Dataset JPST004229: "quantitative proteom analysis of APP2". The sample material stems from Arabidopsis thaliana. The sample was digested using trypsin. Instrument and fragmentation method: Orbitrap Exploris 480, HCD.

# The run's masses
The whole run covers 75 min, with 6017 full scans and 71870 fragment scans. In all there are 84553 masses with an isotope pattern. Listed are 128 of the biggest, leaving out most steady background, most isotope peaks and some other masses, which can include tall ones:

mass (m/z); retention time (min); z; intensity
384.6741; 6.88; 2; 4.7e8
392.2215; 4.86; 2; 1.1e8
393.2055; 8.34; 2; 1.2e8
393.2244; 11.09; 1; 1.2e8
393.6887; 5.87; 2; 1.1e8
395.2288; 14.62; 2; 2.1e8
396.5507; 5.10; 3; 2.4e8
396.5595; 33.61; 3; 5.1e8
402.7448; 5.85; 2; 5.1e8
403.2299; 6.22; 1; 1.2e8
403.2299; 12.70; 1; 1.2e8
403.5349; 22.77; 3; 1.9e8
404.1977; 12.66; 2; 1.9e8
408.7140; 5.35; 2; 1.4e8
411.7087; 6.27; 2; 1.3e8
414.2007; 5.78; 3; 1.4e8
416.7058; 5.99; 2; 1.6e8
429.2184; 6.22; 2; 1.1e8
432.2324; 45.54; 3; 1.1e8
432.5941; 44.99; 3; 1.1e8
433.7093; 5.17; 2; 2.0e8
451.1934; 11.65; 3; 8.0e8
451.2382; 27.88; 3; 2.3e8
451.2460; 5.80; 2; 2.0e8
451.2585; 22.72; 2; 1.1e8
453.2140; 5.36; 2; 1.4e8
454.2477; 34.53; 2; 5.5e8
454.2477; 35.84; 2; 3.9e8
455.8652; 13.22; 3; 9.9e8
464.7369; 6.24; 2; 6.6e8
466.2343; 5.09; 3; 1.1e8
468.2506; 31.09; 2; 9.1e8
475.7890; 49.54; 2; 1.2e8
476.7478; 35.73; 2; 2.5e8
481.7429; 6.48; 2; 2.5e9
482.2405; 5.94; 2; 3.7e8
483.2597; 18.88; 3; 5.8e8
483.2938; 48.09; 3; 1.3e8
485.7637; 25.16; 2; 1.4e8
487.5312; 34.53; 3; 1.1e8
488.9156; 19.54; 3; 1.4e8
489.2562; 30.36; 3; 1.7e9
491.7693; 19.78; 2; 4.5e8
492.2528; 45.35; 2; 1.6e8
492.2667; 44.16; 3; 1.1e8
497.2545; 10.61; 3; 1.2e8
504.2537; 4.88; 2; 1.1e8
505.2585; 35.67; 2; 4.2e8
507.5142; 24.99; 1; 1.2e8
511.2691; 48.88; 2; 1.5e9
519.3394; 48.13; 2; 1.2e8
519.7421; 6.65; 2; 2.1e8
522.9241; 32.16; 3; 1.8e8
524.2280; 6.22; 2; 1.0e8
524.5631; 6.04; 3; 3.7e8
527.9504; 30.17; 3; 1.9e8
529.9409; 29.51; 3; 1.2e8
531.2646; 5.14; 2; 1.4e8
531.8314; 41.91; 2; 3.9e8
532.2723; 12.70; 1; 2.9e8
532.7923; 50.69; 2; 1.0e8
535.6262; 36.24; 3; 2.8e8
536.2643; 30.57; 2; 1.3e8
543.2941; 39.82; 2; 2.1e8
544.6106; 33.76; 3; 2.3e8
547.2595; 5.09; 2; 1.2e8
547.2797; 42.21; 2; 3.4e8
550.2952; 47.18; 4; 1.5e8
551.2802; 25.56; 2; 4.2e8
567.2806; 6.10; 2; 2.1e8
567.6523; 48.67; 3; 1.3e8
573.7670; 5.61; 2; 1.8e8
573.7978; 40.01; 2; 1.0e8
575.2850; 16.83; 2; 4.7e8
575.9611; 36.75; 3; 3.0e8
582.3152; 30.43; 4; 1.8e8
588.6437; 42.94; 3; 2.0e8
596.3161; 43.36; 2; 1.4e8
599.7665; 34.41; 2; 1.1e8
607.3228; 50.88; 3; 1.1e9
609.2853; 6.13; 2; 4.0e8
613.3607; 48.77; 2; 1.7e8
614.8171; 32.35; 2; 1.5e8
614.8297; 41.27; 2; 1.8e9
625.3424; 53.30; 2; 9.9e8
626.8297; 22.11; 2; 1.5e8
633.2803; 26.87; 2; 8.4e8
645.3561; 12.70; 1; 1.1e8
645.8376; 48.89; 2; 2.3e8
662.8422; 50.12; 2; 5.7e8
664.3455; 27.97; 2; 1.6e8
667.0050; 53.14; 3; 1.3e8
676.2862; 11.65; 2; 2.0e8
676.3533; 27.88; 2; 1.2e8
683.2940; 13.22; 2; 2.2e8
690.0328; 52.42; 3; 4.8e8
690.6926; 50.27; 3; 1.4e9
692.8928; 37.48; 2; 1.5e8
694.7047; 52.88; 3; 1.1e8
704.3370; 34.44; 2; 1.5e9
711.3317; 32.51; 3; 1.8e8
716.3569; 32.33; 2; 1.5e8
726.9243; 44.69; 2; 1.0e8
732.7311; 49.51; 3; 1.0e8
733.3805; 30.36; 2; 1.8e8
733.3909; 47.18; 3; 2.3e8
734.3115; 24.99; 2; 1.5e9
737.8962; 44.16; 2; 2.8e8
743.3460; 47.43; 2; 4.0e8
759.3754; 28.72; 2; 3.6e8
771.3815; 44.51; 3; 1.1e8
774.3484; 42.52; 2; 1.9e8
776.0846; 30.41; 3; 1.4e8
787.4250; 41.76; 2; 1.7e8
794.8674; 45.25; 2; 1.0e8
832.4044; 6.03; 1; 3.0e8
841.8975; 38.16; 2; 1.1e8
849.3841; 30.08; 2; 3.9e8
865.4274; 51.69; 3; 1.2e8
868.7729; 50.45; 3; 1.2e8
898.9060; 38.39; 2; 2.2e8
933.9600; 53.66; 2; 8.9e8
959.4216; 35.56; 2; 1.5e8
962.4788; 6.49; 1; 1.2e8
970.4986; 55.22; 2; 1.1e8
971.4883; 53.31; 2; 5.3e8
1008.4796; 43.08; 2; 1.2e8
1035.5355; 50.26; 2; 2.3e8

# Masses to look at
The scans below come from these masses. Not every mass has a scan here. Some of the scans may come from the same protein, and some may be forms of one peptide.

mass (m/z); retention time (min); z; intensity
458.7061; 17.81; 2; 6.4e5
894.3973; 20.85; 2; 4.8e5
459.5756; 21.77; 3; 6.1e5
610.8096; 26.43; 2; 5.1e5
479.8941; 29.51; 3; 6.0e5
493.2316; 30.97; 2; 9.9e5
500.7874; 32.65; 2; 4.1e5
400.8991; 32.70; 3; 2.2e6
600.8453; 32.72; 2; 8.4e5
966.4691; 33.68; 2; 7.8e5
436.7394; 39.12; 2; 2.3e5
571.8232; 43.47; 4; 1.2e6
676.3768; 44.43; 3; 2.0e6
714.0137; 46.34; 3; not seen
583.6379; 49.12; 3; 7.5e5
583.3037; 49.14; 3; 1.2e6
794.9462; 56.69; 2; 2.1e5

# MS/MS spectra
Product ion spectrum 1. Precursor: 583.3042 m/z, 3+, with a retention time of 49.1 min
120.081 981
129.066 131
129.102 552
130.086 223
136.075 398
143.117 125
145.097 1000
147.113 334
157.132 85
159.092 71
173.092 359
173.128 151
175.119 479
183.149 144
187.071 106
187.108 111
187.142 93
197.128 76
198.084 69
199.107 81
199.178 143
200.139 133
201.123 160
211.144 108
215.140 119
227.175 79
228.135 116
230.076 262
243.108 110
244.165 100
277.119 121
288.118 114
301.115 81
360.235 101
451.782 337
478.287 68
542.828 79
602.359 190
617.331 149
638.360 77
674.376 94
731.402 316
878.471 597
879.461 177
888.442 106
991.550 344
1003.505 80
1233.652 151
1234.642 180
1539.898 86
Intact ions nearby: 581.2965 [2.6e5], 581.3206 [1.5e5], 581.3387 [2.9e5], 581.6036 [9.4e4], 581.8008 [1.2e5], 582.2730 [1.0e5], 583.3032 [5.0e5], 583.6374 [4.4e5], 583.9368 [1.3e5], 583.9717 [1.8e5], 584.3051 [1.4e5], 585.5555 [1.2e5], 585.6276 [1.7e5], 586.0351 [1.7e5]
Suggested sequence: TADNINQLFEEIGKR
Estimated probability: 99%
Source protein: Ras-related protein RABF1 (RABF1, Q9CB01)
Peak assignments:
- y1, 175.119
- y3, 360.235
- y5, 602.359
- y6, 731.402
- y7, 878.471
- y8, 991.550
- y10, 1233.652
- y10^2, 617.331
- b2, 173.092
- b3, 288.118
- a2, 145.097
- internal AD, 187.071
- internal NI-28, 200.139
- internal NI, 228.135
- internal DN, 230.076
- internal NQ, 243.108
- internal FE, 277.119
- internal ADN, 301.115
- imm(F), 120.081

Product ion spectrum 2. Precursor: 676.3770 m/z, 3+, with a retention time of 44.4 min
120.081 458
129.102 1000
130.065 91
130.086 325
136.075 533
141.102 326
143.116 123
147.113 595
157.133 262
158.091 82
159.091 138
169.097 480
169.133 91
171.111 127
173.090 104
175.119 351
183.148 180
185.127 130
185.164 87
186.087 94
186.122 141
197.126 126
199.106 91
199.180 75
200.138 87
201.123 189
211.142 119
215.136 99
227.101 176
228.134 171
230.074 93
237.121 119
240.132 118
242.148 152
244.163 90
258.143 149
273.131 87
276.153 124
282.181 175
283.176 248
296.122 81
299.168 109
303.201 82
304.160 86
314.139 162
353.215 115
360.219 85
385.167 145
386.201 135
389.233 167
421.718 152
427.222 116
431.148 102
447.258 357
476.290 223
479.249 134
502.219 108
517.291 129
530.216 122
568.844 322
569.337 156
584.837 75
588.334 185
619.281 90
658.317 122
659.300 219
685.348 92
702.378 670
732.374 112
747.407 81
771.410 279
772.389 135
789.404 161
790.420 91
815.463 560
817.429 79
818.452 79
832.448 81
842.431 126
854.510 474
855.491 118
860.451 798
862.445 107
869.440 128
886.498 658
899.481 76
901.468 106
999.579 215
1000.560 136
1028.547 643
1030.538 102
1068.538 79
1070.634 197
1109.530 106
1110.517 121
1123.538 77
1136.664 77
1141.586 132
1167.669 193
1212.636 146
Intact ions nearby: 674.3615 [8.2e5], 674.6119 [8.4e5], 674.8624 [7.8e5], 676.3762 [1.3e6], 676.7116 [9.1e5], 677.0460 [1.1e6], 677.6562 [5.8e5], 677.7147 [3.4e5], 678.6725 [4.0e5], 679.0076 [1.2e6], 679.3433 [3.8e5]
Suggested sequence: KLYAPESAPALALNAQIEK
Estimated probability: 99%
Source protein: Photosystem I reaction center subunit III, chloroplastic (PSAF, Q9SHE8)
Peak assignments:
- y1, 147.113
- y2, 276.153
- y3, 389.233
- y4, 517.291
- y5, 588.334
- y7, 815.463
- y8, 886.498
- y9, 999.579
- y10, 1070.634
- y11, 1167.669
- b4, 476.290
- b6, 702.378
- b7, 789.404
- b8, 860.451
- b9^2, 479.249
- b10, 1028.547
- y1-18, 129.102
- y1-17, 130.086
- y2-18, 258.143
- b6-17, 685.348
- b7-18, 771.410
- b7-17, 772.389
- b7-18^2, 386.201
- b8-18, 842.431
- b8-18^2, 421.718
- b15-17^2, 747.407
- a8, 832.448
- internal APA, 240.132
- internal PAL, 282.181
- internal ALN, 299.168
- internal APAL, 353.215
- imm(Y), 136.075

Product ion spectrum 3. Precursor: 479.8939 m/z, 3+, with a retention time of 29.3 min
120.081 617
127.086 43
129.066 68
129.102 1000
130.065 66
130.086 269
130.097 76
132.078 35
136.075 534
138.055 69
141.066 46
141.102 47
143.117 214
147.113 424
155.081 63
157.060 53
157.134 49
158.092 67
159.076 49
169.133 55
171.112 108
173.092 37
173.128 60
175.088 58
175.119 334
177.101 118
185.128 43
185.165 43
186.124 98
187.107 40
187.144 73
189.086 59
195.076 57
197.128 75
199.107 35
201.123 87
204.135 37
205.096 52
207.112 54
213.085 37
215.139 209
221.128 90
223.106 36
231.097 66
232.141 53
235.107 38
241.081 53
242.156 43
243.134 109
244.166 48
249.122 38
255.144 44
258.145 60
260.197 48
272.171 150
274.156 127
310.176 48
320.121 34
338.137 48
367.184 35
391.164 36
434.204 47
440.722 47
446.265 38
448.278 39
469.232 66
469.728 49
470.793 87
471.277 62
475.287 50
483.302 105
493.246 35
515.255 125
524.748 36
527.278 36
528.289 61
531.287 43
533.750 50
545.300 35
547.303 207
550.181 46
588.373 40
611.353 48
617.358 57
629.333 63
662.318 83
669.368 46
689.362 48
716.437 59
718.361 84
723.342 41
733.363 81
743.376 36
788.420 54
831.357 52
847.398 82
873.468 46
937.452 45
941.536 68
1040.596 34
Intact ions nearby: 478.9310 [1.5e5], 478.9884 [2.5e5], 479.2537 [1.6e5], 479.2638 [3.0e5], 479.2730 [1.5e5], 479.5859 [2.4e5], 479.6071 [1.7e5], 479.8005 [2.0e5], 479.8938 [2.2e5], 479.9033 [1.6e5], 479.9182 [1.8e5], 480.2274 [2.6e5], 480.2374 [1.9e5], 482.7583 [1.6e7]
Suggested sequence: EELEGFADPM[Oxidation]RK
Estimated probability: 99%
Source protein: 1,4-alpha-glucan branching enzyme (AT9943_LOCUS18239, A0A7G2F5C1)
Peak assignments:
- y1, 147.113
- y4, 547.303
- y4^2, 274.156
- y5, 662.318
- y6, 733.363
- y6^2, 367.184
- y7^2, 440.722
- y8, 937.452
- y8^2, 469.232
- y9^2, 533.750
- y1-18, 129.102
- y1-17, 130.086
- y4-64, 483.302
- y4-64^2, 242.156
- y6-64, 669.368
- y9-18^2, 524.748
- b2-18, 241.081
- a2, 231.097
- imm(F), 120.081

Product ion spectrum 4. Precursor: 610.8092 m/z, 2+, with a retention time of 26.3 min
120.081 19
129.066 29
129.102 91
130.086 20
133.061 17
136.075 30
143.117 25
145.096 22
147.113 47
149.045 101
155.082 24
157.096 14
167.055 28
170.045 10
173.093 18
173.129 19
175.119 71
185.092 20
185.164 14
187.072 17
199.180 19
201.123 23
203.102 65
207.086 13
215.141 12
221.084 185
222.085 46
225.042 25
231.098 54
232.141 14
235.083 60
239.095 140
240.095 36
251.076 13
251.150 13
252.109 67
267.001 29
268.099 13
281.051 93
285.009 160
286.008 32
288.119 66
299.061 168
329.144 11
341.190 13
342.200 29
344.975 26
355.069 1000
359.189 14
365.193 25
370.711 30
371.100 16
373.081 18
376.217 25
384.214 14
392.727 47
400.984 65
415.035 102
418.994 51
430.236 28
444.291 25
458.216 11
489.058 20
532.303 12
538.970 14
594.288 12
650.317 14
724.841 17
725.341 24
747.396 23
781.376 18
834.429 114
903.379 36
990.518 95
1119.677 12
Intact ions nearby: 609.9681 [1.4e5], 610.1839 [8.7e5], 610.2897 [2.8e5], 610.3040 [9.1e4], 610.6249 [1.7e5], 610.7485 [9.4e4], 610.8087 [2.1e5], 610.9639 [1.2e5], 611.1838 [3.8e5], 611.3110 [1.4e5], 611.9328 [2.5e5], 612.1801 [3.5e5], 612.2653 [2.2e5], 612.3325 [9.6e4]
Suggested sequence: TEGVSSTDIVGR
Estimated probability: 90%
Source protein: Ethanolamine-phosphate cytidylyltransferase (PECT1, Q9ZVI9)
Peak assignments:
- y1, 175.119
- y2, 232.141
- y4, 444.291
- y7, 747.396
- y8, 834.429
- y10, 990.518
- b2, 231.098
- b3, 288.119
- y7-18^2, 365.193
- a2, 203.102

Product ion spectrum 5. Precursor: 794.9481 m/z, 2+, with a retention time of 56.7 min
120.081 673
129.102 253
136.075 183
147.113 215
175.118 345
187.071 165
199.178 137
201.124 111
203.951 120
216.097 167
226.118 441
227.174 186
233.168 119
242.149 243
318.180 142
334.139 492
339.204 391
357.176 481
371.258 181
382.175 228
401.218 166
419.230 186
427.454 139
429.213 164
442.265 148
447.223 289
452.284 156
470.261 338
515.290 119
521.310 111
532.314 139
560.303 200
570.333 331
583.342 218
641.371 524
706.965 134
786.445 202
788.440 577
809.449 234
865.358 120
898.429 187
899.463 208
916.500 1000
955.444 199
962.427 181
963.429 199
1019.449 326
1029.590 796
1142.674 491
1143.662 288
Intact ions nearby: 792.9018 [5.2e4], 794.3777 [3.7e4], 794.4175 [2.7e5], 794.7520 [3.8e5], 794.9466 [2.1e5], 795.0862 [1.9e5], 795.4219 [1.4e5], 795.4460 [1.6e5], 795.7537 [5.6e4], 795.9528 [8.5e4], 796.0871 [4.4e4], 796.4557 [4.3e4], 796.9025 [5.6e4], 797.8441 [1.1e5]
Suggested sequence: EGFLLLQFAPAAGVR
Estimated probability: 99%
Source protein: Single-stranded DNA-binding protein WHY3, chloroplastic (WHY3, Q66GR6)
Peak assignments:
- y1, 175.118
- y6, 570.333
- y7, 641.371
- y8, 788.440
- y9, 916.500
- y10, 1029.590
- y10^2, 515.290
- y11, 1142.674
- b2, 187.071
- b3, 334.139
- b4, 447.223
- b5, 560.303
- y9-17, 899.463
- b4-18, 429.213
- a4, 419.230
- a5, 532.314
- internal LL-28, 199.178
- internal LL, 227.174
- internal GFL, 318.180
- imm(F), 120.081
Apparently also in the isolation window: LQDILPQIISQLGPDNM[Oxidation]DNLK [z=3] - y1 147.113, b2 242.149, b3 357.176, b4 470.261, b5 583.342, y8 962.427, y9 1019.449

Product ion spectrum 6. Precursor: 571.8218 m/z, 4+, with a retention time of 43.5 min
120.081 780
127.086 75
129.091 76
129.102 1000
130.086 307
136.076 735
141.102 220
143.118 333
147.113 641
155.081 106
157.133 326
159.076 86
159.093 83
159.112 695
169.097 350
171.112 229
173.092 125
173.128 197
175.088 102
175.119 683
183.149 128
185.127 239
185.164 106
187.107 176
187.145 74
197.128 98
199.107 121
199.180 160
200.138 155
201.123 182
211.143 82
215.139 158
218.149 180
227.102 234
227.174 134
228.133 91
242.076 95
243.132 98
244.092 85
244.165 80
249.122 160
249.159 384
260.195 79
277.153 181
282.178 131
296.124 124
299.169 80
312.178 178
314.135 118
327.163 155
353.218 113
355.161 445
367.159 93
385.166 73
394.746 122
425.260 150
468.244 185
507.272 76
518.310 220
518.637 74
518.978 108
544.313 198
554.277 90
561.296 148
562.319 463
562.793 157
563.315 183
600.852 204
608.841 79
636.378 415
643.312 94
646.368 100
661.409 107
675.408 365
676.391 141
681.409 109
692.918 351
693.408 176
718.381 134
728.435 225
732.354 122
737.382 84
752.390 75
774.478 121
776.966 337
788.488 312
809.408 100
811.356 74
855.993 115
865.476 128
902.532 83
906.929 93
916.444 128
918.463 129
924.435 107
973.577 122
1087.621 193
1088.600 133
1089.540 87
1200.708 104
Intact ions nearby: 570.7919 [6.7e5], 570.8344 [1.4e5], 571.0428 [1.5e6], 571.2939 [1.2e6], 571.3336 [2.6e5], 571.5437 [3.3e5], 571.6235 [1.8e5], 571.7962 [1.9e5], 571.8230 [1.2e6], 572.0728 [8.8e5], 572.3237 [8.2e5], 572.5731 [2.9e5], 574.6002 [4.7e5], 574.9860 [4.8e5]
Suggested sequence: LYAPESAPALALNAQIEKTKR
Estimated probability: 99%
Source protein: Photosystem I reaction center subunit III, chloroplastic (PSAF, Q9SHE8)
Peak assignments:
- y1, 175.119
- y5, 661.409
- y6, 774.478
- y7, 902.532
- y8, 973.577
- y9, 1087.621
- y9^2, 544.313
- y10, 1200.708
- y10^2, 600.852
- y11^2, 636.378
- y12^2, 692.918
- y13^2, 728.435
- y14^2, 776.966
- y14^3, 518.310
- y16^2, 855.993
- y18^3, 646.368
- b2, 277.153
- b7, 732.354
- b6-18, 643.312
- a2, 249.159
- internal PAL, 282.178
- internal PES-18, 296.124
- internal ALN, 299.169
- internal PES, 314.135
- internal SAPA, 327.163
- internal APAL, 353.218
- imm(Y), 136.076

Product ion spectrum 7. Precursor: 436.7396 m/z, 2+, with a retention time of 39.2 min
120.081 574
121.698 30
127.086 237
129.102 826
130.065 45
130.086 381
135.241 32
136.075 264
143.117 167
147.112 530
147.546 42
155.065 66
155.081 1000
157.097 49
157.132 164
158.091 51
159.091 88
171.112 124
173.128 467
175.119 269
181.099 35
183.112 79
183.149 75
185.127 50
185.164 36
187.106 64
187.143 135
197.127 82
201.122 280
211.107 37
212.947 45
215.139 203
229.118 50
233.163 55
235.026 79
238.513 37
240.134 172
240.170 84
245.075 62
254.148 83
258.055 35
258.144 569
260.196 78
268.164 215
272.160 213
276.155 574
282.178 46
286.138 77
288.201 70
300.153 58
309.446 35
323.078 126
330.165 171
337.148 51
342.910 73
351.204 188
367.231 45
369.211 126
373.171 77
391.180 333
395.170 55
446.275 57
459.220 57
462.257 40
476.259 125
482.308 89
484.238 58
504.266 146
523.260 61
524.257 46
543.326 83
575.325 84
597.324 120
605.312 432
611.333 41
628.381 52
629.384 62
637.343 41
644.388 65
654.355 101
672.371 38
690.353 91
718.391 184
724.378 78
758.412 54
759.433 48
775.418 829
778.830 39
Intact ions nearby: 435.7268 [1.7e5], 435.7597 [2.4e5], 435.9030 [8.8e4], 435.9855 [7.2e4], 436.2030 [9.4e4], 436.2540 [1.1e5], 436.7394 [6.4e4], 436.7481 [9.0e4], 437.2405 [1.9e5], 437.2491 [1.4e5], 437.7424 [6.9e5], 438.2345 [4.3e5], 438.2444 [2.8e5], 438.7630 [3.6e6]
Suggested sequence: PGITIDEK
Estimated probability: 99%
Source protein: Dihydrolipoyl dehydrogenase 1, mitochondrial (LPD1, Q9M5K3) (or a close relative)
Peak assignments:
- y1, 147.112
- y2, 276.155
- y3, 391.180
- y4, 504.266
- y5, 605.312
- y6, 718.391
- y7, 775.418
- b2, 155.081
- b3, 268.164
- b4, 369.211
- b6, 597.324
- y1-18, 129.102
- y1-17, 130.086
- y2-18, 258.144
- y3-18, 373.171
- b4-18, 351.204
- a2, 127.086
- a3, 240.170
- internal GI-28, 143.117
- internal GI, 171.112
- internal IT-28, 187.143
- internal IT-18, 197.127
- internal ID-28, 201.122
- internal IT, 215.139
- internal ID, 229.118
- internal DE, 245.075
- internal GIT-18, 254.148
- internal GIT, 272.160
- internal TID, 330.165

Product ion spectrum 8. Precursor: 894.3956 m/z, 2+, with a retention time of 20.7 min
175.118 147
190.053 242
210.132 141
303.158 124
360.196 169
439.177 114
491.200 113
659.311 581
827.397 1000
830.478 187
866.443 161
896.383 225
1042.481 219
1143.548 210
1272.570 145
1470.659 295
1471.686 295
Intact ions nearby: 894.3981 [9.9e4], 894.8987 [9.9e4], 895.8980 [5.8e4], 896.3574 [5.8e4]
Suggested sequence: [Acetyl]-M[Oxidation]QPTETSQPAPSDQGR
Estimated probability: 99%
Source protein: a variant or close relative of 1,4-alpha-glucan branching enzyme (AT9943_LOCUS18239, A0A7G2F5C1)
Peak assignments:
- y1, 175.118
- y3, 360.196
- y6, 659.311
- y8, 827.397
- y10, 1042.481
- y11, 1143.548
- y12, 1272.570
- y14, 1470.659
- b1, 190.053

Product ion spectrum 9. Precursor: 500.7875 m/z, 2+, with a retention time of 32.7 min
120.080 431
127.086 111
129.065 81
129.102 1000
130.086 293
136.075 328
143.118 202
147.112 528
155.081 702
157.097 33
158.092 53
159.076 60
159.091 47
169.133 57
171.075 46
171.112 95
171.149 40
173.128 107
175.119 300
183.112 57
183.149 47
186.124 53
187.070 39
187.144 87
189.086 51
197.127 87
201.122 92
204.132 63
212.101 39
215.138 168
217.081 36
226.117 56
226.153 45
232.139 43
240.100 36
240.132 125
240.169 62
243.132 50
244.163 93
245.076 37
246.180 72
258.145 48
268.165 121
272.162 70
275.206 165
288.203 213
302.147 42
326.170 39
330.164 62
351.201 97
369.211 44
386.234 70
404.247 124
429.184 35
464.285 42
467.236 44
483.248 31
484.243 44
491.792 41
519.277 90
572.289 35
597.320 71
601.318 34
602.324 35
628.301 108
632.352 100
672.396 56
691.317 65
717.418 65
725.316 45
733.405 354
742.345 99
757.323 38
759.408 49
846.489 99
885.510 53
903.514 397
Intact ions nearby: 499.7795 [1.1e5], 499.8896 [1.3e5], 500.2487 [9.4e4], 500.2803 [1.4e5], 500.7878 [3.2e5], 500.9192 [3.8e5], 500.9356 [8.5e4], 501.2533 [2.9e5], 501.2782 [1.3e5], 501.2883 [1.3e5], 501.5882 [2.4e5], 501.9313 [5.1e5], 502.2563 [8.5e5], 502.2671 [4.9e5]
Compared with scan 7, this peptide measures about 128.10 Da heavier. The peaks in common include that scan's b2, b3, b4, b6 and y1. Shifted by that mass: scan 7's y2 to 404.247 (y3 here), y3 to 519.277 (y4 here), y4 to 632.352 (y5 here), y5 to 733.405 (y6 here), y6 to 846.489 (y7 here).
Suggested sequence: PGITIDEKK
Estimated probability: 99%
Source protein: Dihydrolipoyl dehydrogenase 1, mitochondrial (LPD1, Q9M5K3) (or a close relative)
Peak assignments:
- y1, 147.112
- y2, 275.206
- y3, 404.247
- y4, 519.277
- y5, 632.352
- y6, 733.405
- y7, 846.489
- y8, 903.514
- b2, 155.081
- b3, 268.165
- b4, 369.211
- b6, 597.320
- y1-18, 129.102
- y1-17, 130.086
- y3-18, 386.234
- y8-18, 885.510
- b4-18, 351.201
- b5-18, 464.285
- a2, 127.086
- a3, 240.169
- internal TID, 330.164

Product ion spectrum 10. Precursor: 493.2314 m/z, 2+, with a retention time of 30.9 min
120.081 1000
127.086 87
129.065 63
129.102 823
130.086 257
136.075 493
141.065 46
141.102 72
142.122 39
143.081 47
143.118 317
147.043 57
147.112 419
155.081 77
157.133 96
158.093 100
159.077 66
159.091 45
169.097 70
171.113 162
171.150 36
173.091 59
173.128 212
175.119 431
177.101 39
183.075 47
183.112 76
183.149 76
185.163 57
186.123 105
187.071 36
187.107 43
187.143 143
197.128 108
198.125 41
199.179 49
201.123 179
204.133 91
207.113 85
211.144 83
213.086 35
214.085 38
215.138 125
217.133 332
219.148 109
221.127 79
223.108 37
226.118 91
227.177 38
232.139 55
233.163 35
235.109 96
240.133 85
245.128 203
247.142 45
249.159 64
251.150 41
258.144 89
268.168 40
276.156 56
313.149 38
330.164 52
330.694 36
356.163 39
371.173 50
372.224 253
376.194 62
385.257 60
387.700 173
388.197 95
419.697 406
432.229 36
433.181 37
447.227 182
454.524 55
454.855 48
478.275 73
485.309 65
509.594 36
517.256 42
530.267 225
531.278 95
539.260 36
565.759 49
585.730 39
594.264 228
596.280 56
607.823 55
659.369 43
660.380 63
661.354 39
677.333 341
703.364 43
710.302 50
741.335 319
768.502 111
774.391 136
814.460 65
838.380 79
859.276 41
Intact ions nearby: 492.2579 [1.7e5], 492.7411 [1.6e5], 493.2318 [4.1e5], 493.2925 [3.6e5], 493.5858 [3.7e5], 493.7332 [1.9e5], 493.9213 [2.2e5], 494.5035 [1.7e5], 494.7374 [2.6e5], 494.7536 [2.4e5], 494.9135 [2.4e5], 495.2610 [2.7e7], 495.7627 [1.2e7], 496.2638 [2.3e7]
Suggested sequence: FPFM[Oxidation]ANSR
Estimated probability: 99%
Source protein: Dihydrolipoyl dehydrogenase 1, mitochondrial (LPD1, Q9M5K3) (or a close relative)
Peak assignments:
- y1, 175.119
- y3, 376.194
- y4, 447.227
- y5, 594.264
- y6, 741.335
- y6^2, 371.173
- y7, 838.380
- y7^2, 419.697
- b2, 245.128
- y1-17, 158.093
- y5-64, 530.267
- y6-64, 677.333
- y7-64, 774.391
- y7-64^2, 387.700
- a2, 217.133
- imm(F), 120.081

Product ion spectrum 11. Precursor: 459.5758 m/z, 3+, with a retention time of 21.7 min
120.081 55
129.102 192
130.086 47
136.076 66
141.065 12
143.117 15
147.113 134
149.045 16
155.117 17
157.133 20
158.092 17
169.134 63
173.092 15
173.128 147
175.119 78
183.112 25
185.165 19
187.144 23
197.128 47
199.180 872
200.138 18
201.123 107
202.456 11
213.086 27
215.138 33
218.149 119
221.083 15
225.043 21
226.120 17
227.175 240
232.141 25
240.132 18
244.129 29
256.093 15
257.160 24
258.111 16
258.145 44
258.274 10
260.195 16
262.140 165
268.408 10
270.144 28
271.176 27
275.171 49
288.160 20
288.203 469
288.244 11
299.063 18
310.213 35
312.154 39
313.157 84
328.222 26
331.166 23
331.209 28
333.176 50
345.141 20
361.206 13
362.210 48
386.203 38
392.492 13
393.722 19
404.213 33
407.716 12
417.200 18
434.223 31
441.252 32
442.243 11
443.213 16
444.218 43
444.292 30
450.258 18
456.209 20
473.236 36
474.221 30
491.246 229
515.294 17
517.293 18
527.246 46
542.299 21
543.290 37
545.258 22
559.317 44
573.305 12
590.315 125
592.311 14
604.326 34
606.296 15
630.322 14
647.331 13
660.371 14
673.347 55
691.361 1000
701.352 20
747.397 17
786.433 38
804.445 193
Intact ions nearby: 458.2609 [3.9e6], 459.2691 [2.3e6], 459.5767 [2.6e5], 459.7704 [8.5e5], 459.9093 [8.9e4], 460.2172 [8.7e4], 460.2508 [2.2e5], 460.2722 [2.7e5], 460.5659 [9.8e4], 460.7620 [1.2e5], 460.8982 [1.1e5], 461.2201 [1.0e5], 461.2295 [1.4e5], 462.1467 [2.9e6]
Compared with scan 4, this peptide measures about 156.10 Da heavier. Shared peaks include that scan's y1, y2, y4 and y7. Moved by the same mass: scan 4's b3 to 444.218 (b4 here).
Suggested sequence: RTEGVSSTDIVGR
Estimated probability: 90%
Source protein: Ethanolamine-phosphate cytidylyltransferase (PECT1, Q9ZVI9)
Peak assignments:
- y1, 175.119
- y2, 232.141
- y3, 331.209
- y4, 444.292
- y5, 559.317
- y6, 660.371
- y7, 747.397
- b4, 444.218
- b5, 543.290
- b6, 630.322
- b11^2, 573.305
- y1-17, 158.092
- y5-17, 542.299
- a5, 515.294
Apparently also in the isolation window: IITVGTDAK [z=2] - y1 147.113, y2 218.149, b2 227.175, b3 328.222, y3 333.176, y4 434.223, y5 491.246, y6 590.315, y7 691.361, y8 804.445

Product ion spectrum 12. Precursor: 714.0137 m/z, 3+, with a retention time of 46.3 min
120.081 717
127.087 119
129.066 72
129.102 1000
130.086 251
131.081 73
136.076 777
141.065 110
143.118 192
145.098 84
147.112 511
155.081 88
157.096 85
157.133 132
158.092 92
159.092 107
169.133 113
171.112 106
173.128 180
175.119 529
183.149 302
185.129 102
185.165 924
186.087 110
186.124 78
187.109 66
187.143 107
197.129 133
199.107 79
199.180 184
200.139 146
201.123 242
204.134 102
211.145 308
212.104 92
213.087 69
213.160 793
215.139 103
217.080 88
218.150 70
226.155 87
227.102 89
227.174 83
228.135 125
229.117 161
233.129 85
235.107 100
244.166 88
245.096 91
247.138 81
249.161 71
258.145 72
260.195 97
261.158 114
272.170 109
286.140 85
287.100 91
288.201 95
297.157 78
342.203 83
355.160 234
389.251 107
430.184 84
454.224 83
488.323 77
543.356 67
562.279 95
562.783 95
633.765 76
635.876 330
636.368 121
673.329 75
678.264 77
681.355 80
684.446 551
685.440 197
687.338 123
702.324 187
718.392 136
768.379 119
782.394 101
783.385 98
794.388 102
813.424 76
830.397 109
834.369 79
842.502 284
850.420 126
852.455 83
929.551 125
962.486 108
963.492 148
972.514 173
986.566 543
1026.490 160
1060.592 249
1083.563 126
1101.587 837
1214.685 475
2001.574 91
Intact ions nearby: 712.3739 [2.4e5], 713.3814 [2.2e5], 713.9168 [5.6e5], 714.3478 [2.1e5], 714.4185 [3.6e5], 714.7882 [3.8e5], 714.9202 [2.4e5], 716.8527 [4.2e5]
Suggested sequence: unassigned

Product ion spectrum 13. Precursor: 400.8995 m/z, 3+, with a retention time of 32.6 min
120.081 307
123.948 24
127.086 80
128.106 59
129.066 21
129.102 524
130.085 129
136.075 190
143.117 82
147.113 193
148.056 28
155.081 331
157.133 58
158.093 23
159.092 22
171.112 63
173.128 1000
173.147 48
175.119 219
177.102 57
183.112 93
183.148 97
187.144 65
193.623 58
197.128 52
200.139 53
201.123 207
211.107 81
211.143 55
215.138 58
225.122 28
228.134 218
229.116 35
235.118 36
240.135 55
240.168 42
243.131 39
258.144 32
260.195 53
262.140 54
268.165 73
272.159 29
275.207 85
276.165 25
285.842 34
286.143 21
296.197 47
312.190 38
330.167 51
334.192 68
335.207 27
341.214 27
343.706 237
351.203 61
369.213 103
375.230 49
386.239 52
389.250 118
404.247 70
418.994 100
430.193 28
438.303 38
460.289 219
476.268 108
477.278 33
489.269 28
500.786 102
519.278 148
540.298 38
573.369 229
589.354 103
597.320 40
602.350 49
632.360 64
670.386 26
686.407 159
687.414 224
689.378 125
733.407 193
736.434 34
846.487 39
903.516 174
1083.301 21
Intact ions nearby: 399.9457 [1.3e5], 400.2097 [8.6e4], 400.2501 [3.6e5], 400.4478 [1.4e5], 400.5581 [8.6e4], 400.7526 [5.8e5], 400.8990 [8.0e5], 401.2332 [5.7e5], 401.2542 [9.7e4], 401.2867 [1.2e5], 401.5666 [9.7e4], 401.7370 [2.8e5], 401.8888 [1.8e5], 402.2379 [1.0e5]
Against scan 9, this peptide measures about 200.12 Da heavier. Shared peaks include that scan's y1, y2, y3, y4, y5, y6, y7 and y8.
Suggested sequence: SLPGITIDEKK
Estimated probability: 99%
Source protein: Dihydrolipoyl dehydrogenase 1, mitochondrial (LPD1, Q9M5K3) (or a close relative)
Peak assignments:
- y1, 147.113
- y2, 275.207
- y3, 404.247
- y4, 519.278
- y5, 632.360
- y6, 733.407
- y7, 846.487
- y8, 903.516
- y9^2, 500.786
- y9^3, 334.192
- b2, 201.123
- y1-18, 129.102
- y1-17, 130.085
- y3-18, 386.239
- y3-18^2, 193.623
- b2-18, 183.112
- a2, 173.128
- internal LPG, 268.165
- internal GIT, 272.159
- internal TID, 330.167
- internal PGIT, 369.213
- internal PGITID, 597.320

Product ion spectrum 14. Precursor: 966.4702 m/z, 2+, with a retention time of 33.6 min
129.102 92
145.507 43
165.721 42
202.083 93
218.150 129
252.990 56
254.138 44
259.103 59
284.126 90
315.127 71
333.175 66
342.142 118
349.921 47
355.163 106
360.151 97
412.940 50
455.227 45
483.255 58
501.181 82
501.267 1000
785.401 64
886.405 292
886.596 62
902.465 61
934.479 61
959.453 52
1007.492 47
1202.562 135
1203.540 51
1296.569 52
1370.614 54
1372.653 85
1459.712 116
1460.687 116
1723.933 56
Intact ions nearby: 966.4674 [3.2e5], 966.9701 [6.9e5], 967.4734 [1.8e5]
Suggested sequence: NSGTLSGLSNSENAVPADAK
Estimated probability: 99%
Source protein: Ras-related protein RABF1 (RABF1, Q9CB01)
Peak assignments:
- y2, 218.150
- y3, 333.175
- y5, 501.267
- y8, 785.401
- y12, 1202.562
- y14, 1372.653
- y15, 1459.712
- b2, 202.083
- b3, 259.103
- b4, 360.151
- y1-18, 129.102
- y5-18, 483.255
- b4-18, 342.142
- b5-18, 455.227
- internal PAD, 284.126
- internal ENA, 315.127
- internal PADA, 355.163

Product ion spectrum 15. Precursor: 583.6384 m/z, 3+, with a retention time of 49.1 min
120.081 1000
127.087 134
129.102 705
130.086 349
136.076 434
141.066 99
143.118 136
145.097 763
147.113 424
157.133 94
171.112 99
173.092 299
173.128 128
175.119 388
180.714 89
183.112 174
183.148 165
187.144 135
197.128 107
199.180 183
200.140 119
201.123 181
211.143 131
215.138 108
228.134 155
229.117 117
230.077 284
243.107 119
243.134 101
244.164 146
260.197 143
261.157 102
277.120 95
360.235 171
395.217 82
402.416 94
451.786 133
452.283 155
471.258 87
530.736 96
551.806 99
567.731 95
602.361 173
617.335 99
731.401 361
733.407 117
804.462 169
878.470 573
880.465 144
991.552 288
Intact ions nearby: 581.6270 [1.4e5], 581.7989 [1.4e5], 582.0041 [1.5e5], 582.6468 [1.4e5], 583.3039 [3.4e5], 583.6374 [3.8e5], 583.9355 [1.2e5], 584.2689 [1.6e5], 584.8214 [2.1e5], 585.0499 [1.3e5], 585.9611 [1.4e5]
Suggested sequence: TADNINQLFEEIGKR selected as M+1
Estimated probability: 99%
Source protein: Ras-related protein RABF1 (RABF1, Q9CB01)
Peak assignments:
- y1, 175.119
- y3, 360.235
- y5, 602.361
- y6, 731.401
- y7, 878.470
- y8, 991.552
- y10^2, 617.335
- b2, 173.092
- y9-17^2, 551.806
- a2, 145.097
- imm(F), 120.081

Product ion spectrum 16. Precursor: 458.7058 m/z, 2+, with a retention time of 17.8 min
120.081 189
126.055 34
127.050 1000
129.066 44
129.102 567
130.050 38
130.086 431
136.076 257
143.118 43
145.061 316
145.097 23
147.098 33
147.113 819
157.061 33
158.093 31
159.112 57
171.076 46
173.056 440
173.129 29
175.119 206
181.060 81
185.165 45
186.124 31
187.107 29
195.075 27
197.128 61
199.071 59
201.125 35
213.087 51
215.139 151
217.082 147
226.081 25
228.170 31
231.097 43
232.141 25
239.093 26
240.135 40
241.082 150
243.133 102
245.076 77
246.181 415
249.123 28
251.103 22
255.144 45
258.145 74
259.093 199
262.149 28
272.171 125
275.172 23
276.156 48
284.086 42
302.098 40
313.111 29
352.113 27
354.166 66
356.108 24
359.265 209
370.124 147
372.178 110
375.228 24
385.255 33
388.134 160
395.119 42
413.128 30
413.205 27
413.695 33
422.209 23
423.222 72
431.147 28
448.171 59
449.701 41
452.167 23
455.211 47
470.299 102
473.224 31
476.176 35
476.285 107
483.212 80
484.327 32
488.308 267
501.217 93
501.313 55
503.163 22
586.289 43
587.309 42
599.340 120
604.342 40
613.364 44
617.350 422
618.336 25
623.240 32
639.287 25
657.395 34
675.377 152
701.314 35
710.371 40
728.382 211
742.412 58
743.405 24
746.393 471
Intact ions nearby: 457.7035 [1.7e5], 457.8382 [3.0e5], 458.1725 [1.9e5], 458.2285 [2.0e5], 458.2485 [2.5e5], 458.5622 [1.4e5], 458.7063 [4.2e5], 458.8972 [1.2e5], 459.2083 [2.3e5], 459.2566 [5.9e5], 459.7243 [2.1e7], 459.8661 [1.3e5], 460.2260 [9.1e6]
Suggested sequence: QSDYFEK
Estimated probability: 98%
Source protein: Single-stranded DNA-binding protein WHY3, chloroplastic (WHY3, Q66GR6)
Peak assignments:
- y1, 147.113
- y2, 276.156
- y3, 423.222
- y4, 586.289
- y5, 701.314
- y1-18, 129.102
- y1-17, 130.086
- y2-18, 258.145
- b2-17, 199.071
- b3-18, 313.111
- b4-18, 476.176
- b5-18, 623.240
- precursor-18^2, 449.701
- imm(F), 120.081
- imm(Y), 136.076

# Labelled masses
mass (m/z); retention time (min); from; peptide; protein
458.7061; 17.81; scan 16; QSDYFEK; WHY3
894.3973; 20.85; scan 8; [Acetyl]-M[Oxidation]QPTETSQPAPSDQGR; a variant or close relative of 1,4-alpha-glucan branching enzyme (A0A7G2F5C1)
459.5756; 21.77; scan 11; RTEGVSSTDIVGR; PECT1
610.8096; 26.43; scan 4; TEGVSSTDIVGR; PECT1
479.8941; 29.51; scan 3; EELEGFADPM[Oxidation]RK; 1,4-alpha-glucan branching enzyme (A0A7G2F5C1)
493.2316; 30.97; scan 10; FPFM[Oxidation]ANSR; LPD1 (or a close relative)
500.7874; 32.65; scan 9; PGITIDEKK; LPD1 (or a close relative)
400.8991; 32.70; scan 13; SLPGITIDEKK; LPD1 (or a close relative)
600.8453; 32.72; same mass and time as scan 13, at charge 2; SLPGITIDEKK; LPD1 (or a close relative)
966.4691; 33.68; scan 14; NSGTLSGLSNSENAVPADAK; RABF1
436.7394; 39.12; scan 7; PGITIDEK; LPD1 (or a close relative)
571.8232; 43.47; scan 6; LYAPESAPALALNAQIEKTKR; PSAF
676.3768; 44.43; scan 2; KLYAPESAPALALNAQIEK; PSAF
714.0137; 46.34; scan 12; unassigned; -
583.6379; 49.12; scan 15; TADNINQLFEEIGKR selected as M+1; RABF1
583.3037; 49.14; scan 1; TADNINQLFEEIGKR; RABF1
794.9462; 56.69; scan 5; EGFLLLQFAPAAGVR; WHY3

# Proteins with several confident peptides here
- Scans 1, 14 and 15: 2 peptides of Ras-related protein RABF1 (RABF1, Q9CB01). These scans cover residues 11-30 and 180-194 of its 202 residues.
- Scans 2 and 6: 2 peptides of Photosystem I reaction center subunit III, chloroplastic (PSAF, Q9SHE8). These scans cover residues 97-118 of its 221 residues.
- Scans 3 and 8: 2 peptides of 1,4-alpha-glucan branching enzyme (AT9943_LOCUS18239, A0A7G2F5C1) or of its close relatives.
- Scans 4 and 11: 2 peptides of Ethanolamine-phosphate cytidylyltransferase (PECT1, Q9ZVI9). These scans cover residues 176-188 of its 421 residues.
- Scans 5 and 16: 2 peptides of Single-stranded DNA-binding protein WHY3, chloroplastic (WHY3, Q66GR6). These scans cover residues 60-66 and 120-134 of its 268 residues.
- Scans 7, 9, 10 and 13: 4 peptides of Dihydrolipoyl dehydrogenase 1, mitochondrial (LPD1, Q9M5K3). These scans cover residues 190-200 and 420-427 of its 507 residues. Each could also come from a close relative.